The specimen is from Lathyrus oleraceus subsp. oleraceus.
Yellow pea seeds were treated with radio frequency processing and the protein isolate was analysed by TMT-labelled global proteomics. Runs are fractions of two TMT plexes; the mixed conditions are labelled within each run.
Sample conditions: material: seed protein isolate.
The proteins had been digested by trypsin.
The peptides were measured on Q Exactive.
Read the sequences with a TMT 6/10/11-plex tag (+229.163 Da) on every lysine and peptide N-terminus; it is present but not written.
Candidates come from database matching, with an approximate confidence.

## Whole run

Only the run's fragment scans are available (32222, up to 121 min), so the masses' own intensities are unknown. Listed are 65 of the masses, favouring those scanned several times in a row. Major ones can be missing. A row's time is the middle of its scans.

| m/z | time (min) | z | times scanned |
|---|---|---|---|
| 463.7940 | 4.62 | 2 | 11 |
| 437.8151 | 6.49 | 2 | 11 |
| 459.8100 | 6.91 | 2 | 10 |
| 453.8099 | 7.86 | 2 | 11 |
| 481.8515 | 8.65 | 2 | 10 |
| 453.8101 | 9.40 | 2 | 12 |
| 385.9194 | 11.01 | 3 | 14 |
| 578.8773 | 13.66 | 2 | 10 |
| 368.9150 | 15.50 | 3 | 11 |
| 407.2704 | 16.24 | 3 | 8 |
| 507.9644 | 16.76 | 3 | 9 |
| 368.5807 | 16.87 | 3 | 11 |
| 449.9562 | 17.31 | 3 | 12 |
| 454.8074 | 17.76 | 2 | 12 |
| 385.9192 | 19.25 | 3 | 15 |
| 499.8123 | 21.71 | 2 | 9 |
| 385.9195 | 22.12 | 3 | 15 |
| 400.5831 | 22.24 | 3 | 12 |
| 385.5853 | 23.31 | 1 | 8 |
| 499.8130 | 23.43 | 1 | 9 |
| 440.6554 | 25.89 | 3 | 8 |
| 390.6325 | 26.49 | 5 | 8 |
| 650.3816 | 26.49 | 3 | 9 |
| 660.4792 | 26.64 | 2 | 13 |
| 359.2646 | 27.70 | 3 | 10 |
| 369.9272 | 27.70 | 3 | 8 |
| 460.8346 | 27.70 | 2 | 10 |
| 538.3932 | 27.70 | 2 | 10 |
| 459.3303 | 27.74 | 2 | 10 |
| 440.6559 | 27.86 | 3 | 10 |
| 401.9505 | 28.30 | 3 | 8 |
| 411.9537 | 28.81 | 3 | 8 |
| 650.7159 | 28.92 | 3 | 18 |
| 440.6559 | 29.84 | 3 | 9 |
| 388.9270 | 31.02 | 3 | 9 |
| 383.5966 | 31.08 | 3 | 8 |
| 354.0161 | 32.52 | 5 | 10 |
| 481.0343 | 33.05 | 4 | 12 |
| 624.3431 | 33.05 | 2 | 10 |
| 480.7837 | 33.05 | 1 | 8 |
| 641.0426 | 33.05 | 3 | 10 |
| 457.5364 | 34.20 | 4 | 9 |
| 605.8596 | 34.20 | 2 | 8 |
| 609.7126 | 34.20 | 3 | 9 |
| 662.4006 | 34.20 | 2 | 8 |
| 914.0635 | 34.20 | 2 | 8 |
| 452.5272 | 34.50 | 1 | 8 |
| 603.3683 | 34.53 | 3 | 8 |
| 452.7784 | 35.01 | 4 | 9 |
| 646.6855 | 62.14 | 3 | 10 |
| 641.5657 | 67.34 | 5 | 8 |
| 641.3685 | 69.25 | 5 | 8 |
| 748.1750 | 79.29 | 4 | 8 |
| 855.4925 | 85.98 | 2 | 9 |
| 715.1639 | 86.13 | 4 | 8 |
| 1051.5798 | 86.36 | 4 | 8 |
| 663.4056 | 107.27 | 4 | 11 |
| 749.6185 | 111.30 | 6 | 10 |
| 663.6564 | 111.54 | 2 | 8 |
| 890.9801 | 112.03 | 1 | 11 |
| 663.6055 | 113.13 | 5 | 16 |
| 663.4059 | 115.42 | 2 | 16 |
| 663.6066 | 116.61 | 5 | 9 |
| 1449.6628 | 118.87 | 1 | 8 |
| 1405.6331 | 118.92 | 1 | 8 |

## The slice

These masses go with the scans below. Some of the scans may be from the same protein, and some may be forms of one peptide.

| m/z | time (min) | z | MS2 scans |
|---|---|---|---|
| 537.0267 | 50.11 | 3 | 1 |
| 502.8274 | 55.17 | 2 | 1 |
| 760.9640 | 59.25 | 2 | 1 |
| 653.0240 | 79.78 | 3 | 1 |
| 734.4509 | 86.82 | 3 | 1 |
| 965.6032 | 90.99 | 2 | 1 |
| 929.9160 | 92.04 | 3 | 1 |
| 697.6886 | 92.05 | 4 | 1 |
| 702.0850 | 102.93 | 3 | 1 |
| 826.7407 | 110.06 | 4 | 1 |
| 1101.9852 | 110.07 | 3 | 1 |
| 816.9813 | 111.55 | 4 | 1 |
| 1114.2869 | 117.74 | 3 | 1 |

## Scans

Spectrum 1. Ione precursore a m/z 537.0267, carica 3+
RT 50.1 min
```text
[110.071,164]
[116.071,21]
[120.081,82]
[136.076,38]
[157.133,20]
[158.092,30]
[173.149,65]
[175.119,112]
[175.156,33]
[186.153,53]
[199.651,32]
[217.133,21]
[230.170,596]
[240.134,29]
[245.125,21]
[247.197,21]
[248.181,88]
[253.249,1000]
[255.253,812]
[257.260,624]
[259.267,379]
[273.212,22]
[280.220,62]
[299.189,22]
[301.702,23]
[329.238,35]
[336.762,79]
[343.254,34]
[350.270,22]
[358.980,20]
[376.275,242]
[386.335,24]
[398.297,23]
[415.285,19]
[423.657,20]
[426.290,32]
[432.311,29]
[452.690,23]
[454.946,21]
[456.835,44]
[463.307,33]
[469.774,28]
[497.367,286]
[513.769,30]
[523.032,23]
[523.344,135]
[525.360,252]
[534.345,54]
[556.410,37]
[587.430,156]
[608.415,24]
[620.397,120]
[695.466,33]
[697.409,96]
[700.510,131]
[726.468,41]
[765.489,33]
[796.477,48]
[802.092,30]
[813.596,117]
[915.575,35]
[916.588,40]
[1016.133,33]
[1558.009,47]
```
Call: KLLVYASK
Assignment confidence: very likely
From: Glutathione reductase, chloroplastic/mitochondrial (GR, P27456)
Peak assignments:
y1+: 376.28
y2+: 463.31
y3+: 534.35
y4+: 697.41
y5+: 796.48
b1+: 587.43
b2+: 700.51
b3+: 813.60
b4++: 456.84
b3-H2O++: 398.30
imm. Y: 136.08
intact tag: 230.17

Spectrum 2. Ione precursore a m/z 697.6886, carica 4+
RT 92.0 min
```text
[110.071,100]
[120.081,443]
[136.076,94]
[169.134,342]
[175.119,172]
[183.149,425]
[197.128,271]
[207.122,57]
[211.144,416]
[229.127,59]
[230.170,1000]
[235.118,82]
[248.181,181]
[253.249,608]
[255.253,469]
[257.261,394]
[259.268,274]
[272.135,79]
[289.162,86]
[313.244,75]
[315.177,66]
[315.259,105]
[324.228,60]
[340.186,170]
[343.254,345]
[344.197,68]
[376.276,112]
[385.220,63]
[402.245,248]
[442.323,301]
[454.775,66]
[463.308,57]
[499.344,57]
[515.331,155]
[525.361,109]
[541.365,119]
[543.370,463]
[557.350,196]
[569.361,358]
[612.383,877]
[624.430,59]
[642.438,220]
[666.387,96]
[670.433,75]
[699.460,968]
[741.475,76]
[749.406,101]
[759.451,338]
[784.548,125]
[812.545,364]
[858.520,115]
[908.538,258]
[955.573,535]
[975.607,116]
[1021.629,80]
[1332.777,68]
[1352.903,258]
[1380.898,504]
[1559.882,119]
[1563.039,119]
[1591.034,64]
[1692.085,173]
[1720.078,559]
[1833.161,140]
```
Call: LVTVGLPNKPLELPVFPLIGGR
Assignment confidence: near certain
From: Cinnamoyl-Coa reductase (KIW84_071326, A0A9D4VK91)
Peak assignments:
y1+: 175.12
y3+: 289.16
y4+: 402.25
y5+: 515.33
y6+: 612.38
y7+: 759.45
y8+: 858.52
y9+: 955.57
b1+: 343.25
b2+: 442.32
b3+: 543.37
b4+: 642.44
b5+: 699.46
b6+: 812.55
b9+: 1380.90
b11+: 1591.03
b12+: 1720.08
b13+: 1833.16
y3-NH3+: 272.14
y4-NH3+: 385.22
b3-H2O+: 525.36
b4-H2O+: 624.43
a1+: 315.26
a6+: 784.55
a9+: 1352.90
a11+: 1563.04
a12+: 1692.09
internal PV-CO: 169.13
internal LP-CO: 183.15
internal PV: 197.13
internal LP: 211.14
internal PLI: 324.23
internal PLE: 340.19
internal PVF: 344.20
internal PNK: 569.36
internal PNKPLE: 908.54
imm. F: 120.08
intact tag: 230.17

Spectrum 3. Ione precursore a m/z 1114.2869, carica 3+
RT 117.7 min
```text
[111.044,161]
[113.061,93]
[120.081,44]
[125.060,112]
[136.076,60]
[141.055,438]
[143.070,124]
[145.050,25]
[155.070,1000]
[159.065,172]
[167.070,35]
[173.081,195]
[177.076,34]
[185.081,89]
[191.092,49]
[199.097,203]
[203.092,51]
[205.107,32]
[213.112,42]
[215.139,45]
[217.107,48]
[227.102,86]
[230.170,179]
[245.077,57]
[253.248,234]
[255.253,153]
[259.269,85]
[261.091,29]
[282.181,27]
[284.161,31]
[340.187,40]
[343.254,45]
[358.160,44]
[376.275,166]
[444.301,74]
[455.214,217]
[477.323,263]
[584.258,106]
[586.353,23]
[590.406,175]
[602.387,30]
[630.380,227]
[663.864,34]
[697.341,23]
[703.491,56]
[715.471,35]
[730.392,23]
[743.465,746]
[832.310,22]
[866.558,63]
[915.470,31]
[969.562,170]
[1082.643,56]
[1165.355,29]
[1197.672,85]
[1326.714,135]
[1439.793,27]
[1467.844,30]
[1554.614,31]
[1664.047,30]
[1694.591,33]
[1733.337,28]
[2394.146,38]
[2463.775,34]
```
Call: LTWLPELDELVSLTLMEFDYLITK
Assignment confidence: near certain
From: glutamate--tRNA ligase (KIW84_064246, A0A9D4WDU0)
Peak assignments:
y1+: 376.28
y2+: 477.32
y3+: 590.41
y4+: 703.49
y5+: 866.56
b1+: 343.25
b2+: 444.30
b3+: 630.38
b4+: 743.47
b6+: 969.56
b7+: 1082.64
b8+: 1197.67
b9+: 1326.71
b10+: 1439.79
a3+: 602.39
a4+: 715.47
internal LPE: 340.19
internal ELD: 358.16
internal PELD: 455.21
internal PELDE: 584.26
internal PELDEL: 697.34
imm. F: 120.08
imm. Y: 136.08
intact tag: 230.17

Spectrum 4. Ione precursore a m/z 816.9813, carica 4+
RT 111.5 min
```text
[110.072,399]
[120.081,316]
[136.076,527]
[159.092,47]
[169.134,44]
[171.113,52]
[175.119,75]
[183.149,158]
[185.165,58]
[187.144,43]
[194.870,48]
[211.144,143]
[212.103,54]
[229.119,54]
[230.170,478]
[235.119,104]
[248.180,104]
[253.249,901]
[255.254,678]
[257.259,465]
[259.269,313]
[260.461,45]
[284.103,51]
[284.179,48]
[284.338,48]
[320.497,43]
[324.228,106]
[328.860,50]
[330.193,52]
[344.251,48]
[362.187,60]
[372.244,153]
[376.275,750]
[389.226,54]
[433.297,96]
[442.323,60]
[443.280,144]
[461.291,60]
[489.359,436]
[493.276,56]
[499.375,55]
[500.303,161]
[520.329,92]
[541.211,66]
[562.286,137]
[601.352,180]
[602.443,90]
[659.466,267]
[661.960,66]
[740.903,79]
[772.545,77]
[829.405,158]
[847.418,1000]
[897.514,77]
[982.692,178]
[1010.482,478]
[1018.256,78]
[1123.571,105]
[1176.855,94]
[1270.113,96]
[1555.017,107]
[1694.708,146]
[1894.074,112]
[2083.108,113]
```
Call: AAAGTMDYIIDTISAVHPLLPLLGLLK
Assignment confidence: near certain
From: Cinnamoyl-Coa reductase (KIW84_071326, A0A9D4VK91)
Peak assignments:
y1+: 376.28
y2+: 489.36
y3+: 602.44
y4+: 659.47
y5+: 772.55
y7+: 982.69
b2+: 372.24
b3+: 443.28
b4+: 500.30
b5+: 601.35
b7+: 847.42
b8+: 1010.48
b9+: 1123.57
b7-H2O+: 829.41
a2+: 344.25
internal AV: 171.11
internal PL-CO: 183.15
internal PL: 211.14
internal ID: 229.12
internal HP: 235.12
internal PLL: 324.23
internal HPLL: 461.29
imm. H: 110.07
imm. Y: 136.08
intact tag: 230.17

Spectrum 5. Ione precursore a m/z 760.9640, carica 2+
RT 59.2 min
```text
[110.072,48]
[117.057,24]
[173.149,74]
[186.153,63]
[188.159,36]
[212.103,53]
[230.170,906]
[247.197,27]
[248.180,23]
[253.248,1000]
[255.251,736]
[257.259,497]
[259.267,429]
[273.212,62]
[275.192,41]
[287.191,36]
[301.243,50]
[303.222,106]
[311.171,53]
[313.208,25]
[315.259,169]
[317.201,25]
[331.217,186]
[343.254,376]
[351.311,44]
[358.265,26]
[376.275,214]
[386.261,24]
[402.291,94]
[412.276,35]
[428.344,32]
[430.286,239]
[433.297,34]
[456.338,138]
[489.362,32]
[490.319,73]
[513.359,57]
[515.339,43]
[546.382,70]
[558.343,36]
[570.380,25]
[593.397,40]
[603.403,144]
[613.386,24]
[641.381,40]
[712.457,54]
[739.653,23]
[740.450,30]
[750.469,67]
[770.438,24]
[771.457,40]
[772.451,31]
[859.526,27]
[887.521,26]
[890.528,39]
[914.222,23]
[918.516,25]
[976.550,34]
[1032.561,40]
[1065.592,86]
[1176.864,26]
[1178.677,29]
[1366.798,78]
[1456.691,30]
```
Call: LIGGSNFGGIK
Assignment confidence: near certain
From: Cinnamoyl-Coa reductase (KIW84_071326, A0A9D4VK91)
Peak assignments:
y1+: 376.28
y2+: 489.36
y3+: 546.38
y4+: 603.40
y5+: 750.47
y9+: 1065.59
y10+: 1178.68
b1+: 343.25
b2+: 456.34
b3+: 513.36
b4+: 570.38
b6+: 771.46
b7+: 918.52
b9+: 1032.56
y1-H2O+: 358.27
a1+: 315.26
a2+: 428.34
a7+: 890.53
intact tag: 230.17

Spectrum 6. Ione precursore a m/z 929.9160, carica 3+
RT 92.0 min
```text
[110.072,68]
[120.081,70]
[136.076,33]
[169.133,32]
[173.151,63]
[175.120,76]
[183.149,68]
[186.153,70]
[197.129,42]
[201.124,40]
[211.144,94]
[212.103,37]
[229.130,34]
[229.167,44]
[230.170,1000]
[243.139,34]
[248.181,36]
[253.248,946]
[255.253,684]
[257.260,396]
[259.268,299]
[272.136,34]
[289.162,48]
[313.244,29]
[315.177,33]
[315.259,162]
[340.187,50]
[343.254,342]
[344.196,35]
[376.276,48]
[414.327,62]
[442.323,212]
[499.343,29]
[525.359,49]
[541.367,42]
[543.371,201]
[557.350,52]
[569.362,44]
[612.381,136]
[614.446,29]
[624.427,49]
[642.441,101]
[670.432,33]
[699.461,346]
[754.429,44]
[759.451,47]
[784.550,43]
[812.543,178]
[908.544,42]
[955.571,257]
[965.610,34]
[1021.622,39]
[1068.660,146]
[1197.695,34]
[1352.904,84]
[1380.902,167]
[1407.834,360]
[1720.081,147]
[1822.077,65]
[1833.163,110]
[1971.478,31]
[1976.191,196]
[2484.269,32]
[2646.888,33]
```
The same neutral mass as scan 2, at another charge and at about the same time. The peaks in common include scan 2's b9+, b12+, b13+, y1+, y3+, y6+, y7+ and y9+.
Call: LVTVGLPNKPLELPVFPLIGGR
Assignment confidence: near certain
From: Cinnamoyl-Coa reductase (KIW84_071326, A0A9D4VK91)
Peak assignments:
y1+: 175.12
y3+: 289.16
y6+: 612.38
y7+: 759.45
y9+: 955.57
y10+: 1068.66
y11+: 1197.70
y13+: 1407.83
y16+: 1976.19
b1+: 343.25
b2+: 442.32
b3+: 543.37
b4+: 642.44
b5+: 699.46
b6+: 812.54
b9+: 1380.90
b12+: 1720.08
b13+: 1833.16
b14++: 965.61
y3-NH3+: 272.14
b3-H2O+: 525.36
b4-H2O+: 624.43
a1+: 315.26
a2+: 414.33
a4+: 614.45
a6+: 784.55
a9+: 1352.90
internal PV-CO: 169.13
internal LP-CO: 183.15
internal PV: 197.13
internal VT: 201.12
internal LP: 211.14
internal PN: 212.10
internal PLE: 340.19
internal PVF: 344.20
internal PNK: 569.36
internal PNKPLE: 908.54
imm. F: 120.08
intact tag: 230.17

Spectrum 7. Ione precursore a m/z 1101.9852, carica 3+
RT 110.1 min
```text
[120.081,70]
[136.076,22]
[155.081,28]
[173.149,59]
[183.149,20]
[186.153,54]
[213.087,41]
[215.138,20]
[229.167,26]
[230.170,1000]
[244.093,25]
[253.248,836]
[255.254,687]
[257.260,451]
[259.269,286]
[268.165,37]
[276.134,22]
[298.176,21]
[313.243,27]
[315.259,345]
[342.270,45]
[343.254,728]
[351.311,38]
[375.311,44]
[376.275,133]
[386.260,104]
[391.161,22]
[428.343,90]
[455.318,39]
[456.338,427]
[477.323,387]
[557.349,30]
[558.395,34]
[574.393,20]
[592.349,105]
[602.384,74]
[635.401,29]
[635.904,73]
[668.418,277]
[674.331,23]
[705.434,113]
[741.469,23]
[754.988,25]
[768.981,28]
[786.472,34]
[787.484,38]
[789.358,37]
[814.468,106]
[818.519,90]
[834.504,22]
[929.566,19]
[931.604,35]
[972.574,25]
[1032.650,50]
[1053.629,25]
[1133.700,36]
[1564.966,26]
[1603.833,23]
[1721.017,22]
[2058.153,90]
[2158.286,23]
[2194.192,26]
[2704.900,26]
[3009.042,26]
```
Call: IIPDFPKPGIMFQDITTLLLDTK
Assignment confidence: near certain
From: adenine phosphoribosyltransferase (KIW84_051367, A0A9D5ADT9)
Peak assignments:
y1+: 376.28
y2+: 477.32
y3+: 592.35
y4+: 705.43
y5+: 818.52
y6+: 931.60
y7+: 1032.65
y8+: 1133.70
b1+: 343.25
b2+: 456.34
b4+: 668.42
b7++: 635.40
b10++: 768.98
b11++: 834.50
b14+: 2058.15
a1+: 315.26
a2+: 428.34
internal PGI: 268.17
internal FQD: 391.16
internal FPK: 602.38
internal PGIMFQ: 674.33
internal PDFPK: 814.47
imm. F: 120.08
intact tag: 230.17

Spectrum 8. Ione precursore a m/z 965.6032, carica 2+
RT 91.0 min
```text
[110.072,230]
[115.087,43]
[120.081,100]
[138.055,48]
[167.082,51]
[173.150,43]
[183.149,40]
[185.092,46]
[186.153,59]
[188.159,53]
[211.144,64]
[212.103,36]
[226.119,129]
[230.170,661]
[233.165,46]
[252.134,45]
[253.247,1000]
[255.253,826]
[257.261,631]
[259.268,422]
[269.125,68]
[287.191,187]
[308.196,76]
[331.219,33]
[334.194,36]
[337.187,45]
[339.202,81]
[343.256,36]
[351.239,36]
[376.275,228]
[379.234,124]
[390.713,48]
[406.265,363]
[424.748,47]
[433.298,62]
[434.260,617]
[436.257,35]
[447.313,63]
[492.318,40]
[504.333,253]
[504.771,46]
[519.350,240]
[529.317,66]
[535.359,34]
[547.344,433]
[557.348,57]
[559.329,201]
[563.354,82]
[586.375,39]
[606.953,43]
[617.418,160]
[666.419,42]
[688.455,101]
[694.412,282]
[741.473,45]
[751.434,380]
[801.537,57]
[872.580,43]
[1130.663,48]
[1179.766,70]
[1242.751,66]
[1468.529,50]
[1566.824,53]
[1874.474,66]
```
Call: GFIFGPPIALAIGAK
Assignment confidence: near certain
From: adenine phosphoribosyltransferase (KIW84_051367, A0A9D5ADT9)
Peak assignments:
y1+: 376.28
y2+: 447.31
y3+: 504.33
y4+: 617.42
y5+: 688.46
y6+: 801.54
y7+: 872.58
y10+: 1179.77
b1+: 287.19
b2+: 434.26
b3+: 547.34
b4+: 694.41
b5+: 751.43
b10+: 1242.75
a2+: 406.27
a3+: 519.35
a4+: 666.42
internal GPP: 252.13
internal PPI: 308.20
internal PPIA: 379.23
internal PPIAL: 492.32
internal PPIALA: 563.35
imm. F: 120.08
intact tag: 230.17

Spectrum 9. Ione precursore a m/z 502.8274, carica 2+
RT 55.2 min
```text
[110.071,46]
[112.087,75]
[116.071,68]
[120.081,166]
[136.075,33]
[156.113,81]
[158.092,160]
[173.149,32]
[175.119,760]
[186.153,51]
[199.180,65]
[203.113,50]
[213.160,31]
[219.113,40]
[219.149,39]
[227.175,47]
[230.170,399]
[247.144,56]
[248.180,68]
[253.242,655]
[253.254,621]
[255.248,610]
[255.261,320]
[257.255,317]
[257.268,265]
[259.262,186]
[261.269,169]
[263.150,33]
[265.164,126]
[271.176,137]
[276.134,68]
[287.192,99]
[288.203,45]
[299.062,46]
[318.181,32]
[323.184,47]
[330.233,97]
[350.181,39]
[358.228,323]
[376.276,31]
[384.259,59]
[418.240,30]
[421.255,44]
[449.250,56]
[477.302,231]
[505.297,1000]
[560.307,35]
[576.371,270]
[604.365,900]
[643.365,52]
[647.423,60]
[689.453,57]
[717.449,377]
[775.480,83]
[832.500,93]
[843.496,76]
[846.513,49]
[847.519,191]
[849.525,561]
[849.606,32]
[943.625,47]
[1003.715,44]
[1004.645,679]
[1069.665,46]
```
Call: GAFVLLR
Assignment confidence: near certain
From: glutamate--tRNA ligase (KIW84_064246, A0A9D4WDU0)
Peak assignments:
y1+: 175.12
y2+: 288.20
y5+: 647.42
b1+: 287.19
b2+: 358.23
b3+: 505.30
b4+: 604.37
b5+: 717.45
y1-NH3+: 158.09
y2-NH3+: 271.18
y3-NH3+: 384.26
a2+: 330.23
a3+: 477.30
a4+: 576.37
a5+: 689.45
prec+: 1004.65
internal AFV: 318.18
imm. R-NH3: 112.09
imm. F: 120.08
intact tag: 230.17

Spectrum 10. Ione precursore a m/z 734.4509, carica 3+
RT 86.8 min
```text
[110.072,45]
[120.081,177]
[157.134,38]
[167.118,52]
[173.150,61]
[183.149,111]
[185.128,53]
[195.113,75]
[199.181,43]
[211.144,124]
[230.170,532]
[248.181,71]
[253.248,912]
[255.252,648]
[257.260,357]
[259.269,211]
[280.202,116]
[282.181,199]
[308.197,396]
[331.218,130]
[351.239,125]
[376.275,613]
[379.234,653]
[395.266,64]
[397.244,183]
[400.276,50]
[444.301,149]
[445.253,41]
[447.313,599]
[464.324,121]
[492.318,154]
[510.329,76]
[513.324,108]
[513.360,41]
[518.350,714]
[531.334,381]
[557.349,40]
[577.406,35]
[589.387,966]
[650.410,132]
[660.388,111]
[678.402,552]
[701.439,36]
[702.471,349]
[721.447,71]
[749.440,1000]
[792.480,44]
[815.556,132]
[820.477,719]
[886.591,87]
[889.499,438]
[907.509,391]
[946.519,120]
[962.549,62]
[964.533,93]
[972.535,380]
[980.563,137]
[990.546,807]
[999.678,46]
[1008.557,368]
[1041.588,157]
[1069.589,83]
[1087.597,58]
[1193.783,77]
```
Call: TLSFAASTPPLALIAAAK
Assignment confidence: near certain
From: glutamate--tRNA ligase (KIW84_064246, A0A9D4WDU0)
Peak assignments:
y1+: 376.28
y2+: 447.31
y3+: 518.35
y4+: 589.39
y5+: 702.47
y6+: 815.56
y7+: 886.59
y8+: 999.68
y10+: 1193.78
b1+: 331.22
b2+: 444.30
b3+: 531.33
b4+: 678.40
b5+: 749.44
b6+: 820.48
b7+: 907.51
b8+: 1008.56
b3-H2O+: 513.32
b4-H2O+: 660.39
b7-H2O+: 889.50
b8-H2O+: 990.55
b9-H2O+: 1087.60
a4+: 650.41
a5+: 721.45
a6+: 792.48
a8+: 980.56
internal LA-CO: 157.13
internal PP-CO: 167.12
internal PL-CO: 183.15
internal LA: 185.13
internal PP: 195.11
internal PL: 211.14
internal PLA: 282.18
internal PPL: 308.20
internal PPLA: 379.23
internal PLAL: 395.27
internal PPLAL: 492.32
imm. F: 120.08
intact tag: 230.17

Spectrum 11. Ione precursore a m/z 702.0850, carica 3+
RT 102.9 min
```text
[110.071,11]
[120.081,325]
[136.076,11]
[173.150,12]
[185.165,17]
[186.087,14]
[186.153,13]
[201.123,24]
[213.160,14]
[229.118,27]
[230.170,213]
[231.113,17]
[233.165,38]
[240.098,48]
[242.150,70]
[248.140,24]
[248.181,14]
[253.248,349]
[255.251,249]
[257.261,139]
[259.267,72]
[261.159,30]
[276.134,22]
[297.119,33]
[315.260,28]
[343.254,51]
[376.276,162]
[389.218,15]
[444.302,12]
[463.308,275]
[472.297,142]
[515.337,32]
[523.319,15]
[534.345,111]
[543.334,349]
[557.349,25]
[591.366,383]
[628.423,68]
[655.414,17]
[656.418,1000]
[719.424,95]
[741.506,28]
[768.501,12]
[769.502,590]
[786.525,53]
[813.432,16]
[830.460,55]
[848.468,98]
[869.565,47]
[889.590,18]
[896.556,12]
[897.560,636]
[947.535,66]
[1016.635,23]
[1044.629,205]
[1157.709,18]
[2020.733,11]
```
Call: IEALIQFIVEQGASK
Assignment confidence: near certain
From: glutamate--tRNA ligase (KIW84_064246, A0A9D4WDU0)
Peak assignments:
y1+: 376.28
y2+: 463.31
y3+: 534.35
y4+: 591.37
y5+: 719.42
y6+: 848.47
y7+: 947.54
b1+: 343.25
b2+: 472.30
b3+: 543.33
b4+: 656.42
b5+: 769.50
b6+: 897.56
b7+: 1044.63
b8+: 1157.71
y6-H2O+: 830.46
a1+: 315.26
a2+: 444.30
a3+: 515.34
a4+: 628.42
a5+: 741.51
a6+: 869.57
a7+: 1016.64
internal IV-CO: 185.17
internal QG: 186.09
internal VE-CO: 201.12
internal IV: 213.16
internal VE: 229.12
internal FI-CO: 233.17
internal IQ: 242.15
internal QF-CO: 248.14
internal FI: 261.16
internal QF: 276.13
internal IQF: 389.22
imm. F: 120.08
intact tag: 230.17

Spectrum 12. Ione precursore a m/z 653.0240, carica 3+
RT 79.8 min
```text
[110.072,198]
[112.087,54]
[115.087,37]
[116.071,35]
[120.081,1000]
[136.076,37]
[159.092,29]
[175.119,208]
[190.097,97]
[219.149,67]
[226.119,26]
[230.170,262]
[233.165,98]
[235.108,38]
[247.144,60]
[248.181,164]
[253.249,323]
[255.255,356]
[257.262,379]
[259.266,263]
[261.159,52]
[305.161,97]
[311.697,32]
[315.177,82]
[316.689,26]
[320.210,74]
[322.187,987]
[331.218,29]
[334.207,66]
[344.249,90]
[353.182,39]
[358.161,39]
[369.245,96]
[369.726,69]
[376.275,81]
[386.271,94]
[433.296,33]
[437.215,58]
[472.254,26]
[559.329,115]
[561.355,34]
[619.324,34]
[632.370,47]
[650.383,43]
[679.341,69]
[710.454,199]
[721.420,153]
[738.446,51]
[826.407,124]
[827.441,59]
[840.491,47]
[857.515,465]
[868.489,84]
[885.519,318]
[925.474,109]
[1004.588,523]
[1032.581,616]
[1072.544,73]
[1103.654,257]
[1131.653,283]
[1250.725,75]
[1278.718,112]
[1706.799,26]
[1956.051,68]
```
Call: RPPSAFFVFLEDFR
Assignment confidence: near certain
From: HMG box domain-containing protein (KIW84_034208, A0A9D4Y281)
Peak assignments:
y1+: 175.12
y2+: 322.19
y3+: 437.22
y5+: 679.34
y6+: 826.41
y7+: 925.47
y8+: 1072.54
b1+: 386.27
b4++: 334.21
b5+: 738.45
b5++: 369.73
b6+: 885.52
b7+: 1032.58
b8+: 1131.65
b9+: 1278.72
y2-NH3+: 305.16
b4-NH3+: 650.38
b5-NH3+: 721.42
b6-NH3+: 868.49
a5+: 710.45
a6+: 857.52
a7+: 1004.59
a8+: 1103.65
a9+: 1250.73
internal FV-CO: 219.15
internal FL-CO: 233.17
internal FV: 247.14
internal FL: 261.16
internal PPSA: 353.18
internal LED: 358.16
imm. R-NH3: 112.09
imm. F: 120.08
intact tag: 230.17

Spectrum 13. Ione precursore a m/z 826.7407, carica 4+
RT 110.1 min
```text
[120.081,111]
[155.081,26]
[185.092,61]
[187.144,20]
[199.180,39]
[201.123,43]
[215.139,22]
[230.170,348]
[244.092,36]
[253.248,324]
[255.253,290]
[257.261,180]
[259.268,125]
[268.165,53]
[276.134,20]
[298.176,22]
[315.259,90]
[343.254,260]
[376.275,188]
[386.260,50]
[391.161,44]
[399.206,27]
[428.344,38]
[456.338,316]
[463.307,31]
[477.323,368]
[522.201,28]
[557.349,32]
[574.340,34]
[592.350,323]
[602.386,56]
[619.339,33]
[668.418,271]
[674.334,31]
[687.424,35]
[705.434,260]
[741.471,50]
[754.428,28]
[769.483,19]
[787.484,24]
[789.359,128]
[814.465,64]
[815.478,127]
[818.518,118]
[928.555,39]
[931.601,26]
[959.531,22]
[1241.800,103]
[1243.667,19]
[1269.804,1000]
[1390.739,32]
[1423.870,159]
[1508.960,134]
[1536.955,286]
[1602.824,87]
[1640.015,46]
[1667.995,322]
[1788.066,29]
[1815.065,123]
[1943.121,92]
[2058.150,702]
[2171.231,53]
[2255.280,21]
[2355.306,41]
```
Same neutral mass as scan 7, in a different charge state and at about the same time. Shared peaks include scan 7's b4+, b14+, y1+, y2+, y3+, y4+, y5+ and y6+.
Call: IIPDFPKPGIMFQDITTLLLDTK
Assignment confidence: near certain
From: adenine phosphoribosyltransferase (KIW84_051367, A0A9D5ADT9)
Peak assignments:
y1+: 376.28
y2+: 477.32
y3+: 592.35
y4+: 705.43
y5+: 818.52
y6+: 931.60
b1+: 343.25
b2+: 456.34
b4+: 668.42
b7+: 1269.80
b9+: 1423.87
b10+: 1536.96
b11+: 1668.00
b12+: 1815.07
b13+: 1943.12
b14+: 2058.15
b15+: 2171.23
y3-H2O+: 574.34
y4-H2O+: 687.42
b17-H2O+: 2355.31
a1+: 315.26
a2+: 428.34
a7+: 1241.80
a10+: 1508.96
internal PG: 155.08
internal IT-CO: 187.14
internal IT: 215.14
internal QD: 244.09
internal PGI: 268.17
internal FQ: 276.13
internal FQD: 391.16
internal PGIM: 399.21
internal MFQD: 522.20
internal FPK: 602.39
internal PGIMFQ: 674.33
internal PDFPK: 814.47
imm. F: 120.08
intact tag: 230.17

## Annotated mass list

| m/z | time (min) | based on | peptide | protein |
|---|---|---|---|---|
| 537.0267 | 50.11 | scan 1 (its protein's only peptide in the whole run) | KLLVYASK | GR (rests on one peptide) |
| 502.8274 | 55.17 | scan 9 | GAFVLLR | glutamate--tRNA ligase (A0A9D4WDU0) |
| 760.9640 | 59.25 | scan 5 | LIGGSNFGGIK | Cinnamoyl-Coa reductase (A0A9D4VK91) |
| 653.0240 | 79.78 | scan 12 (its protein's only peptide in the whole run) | RPPSAFFVFLEDFR | HMG box domain-containing protein (A0A9D4Y281) (rests on one peptide) |
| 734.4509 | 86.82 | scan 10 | TLSFAASTPPLALIAAAK | glutamate--tRNA ligase (A0A9D4WDU0) |
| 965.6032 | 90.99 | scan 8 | GFIFGPPIALAIGAK | adenine phosphoribosyltransferase (A0A9D5ADT9) |
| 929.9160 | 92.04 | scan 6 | LVTVGLPNKPLELPVFPLIGGR | Cinnamoyl-Coa reductase (A0A9D4VK91) |
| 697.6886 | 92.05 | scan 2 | LVTVGLPNKPLELPVFPLIGGR | Cinnamoyl-Coa reductase (A0A9D4VK91) |
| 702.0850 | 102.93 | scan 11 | IEALIQFIVEQGASK | glutamate--tRNA ligase (A0A9D4WDU0) |
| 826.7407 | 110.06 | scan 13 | IIPDFPKPGIMFQDITTLLLDTK | adenine phosphoribosyltransferase (A0A9D5ADT9) |
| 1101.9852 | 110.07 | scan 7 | IIPDFPKPGIMFQDITTLLLDTK | adenine phosphoribosyltransferase (A0A9D5ADT9) |
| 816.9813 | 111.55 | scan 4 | AAAGTMDYIIDTISAVHPLLPLLGLLK | Cinnamoyl-Coa reductase (A0A9D4VK91) |
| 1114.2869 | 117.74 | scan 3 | LTWLPELDELVSLTLMEFDYLITK | glutamate--tRNA ligase (A0A9D4WDU0) |

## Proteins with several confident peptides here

- Scans 2, 4, 5 and 6: 3 peptides of Cinnamoyl-Coa reductase (KIW84_071326, A0A9D4VK91). These scans cover residues 242-268, 273-294 and 296-306 of its 359 residues.
- Scans 3, 9, 10 and 11: 4 peptides of glutamate--tRNA ligase (KIW84_064246, A0A9D4WDU0). These scans cover residues 5-22, 52-58, 495-509 and 636-659 of its 733 residues.
- Scans 7, 8 and 13: 2 peptides of adenine phosphoribosyltransferase (KIW84_051367, A0A9D5ADT9). These scans cover residues 85-107 and 135-149 of its 264 residues.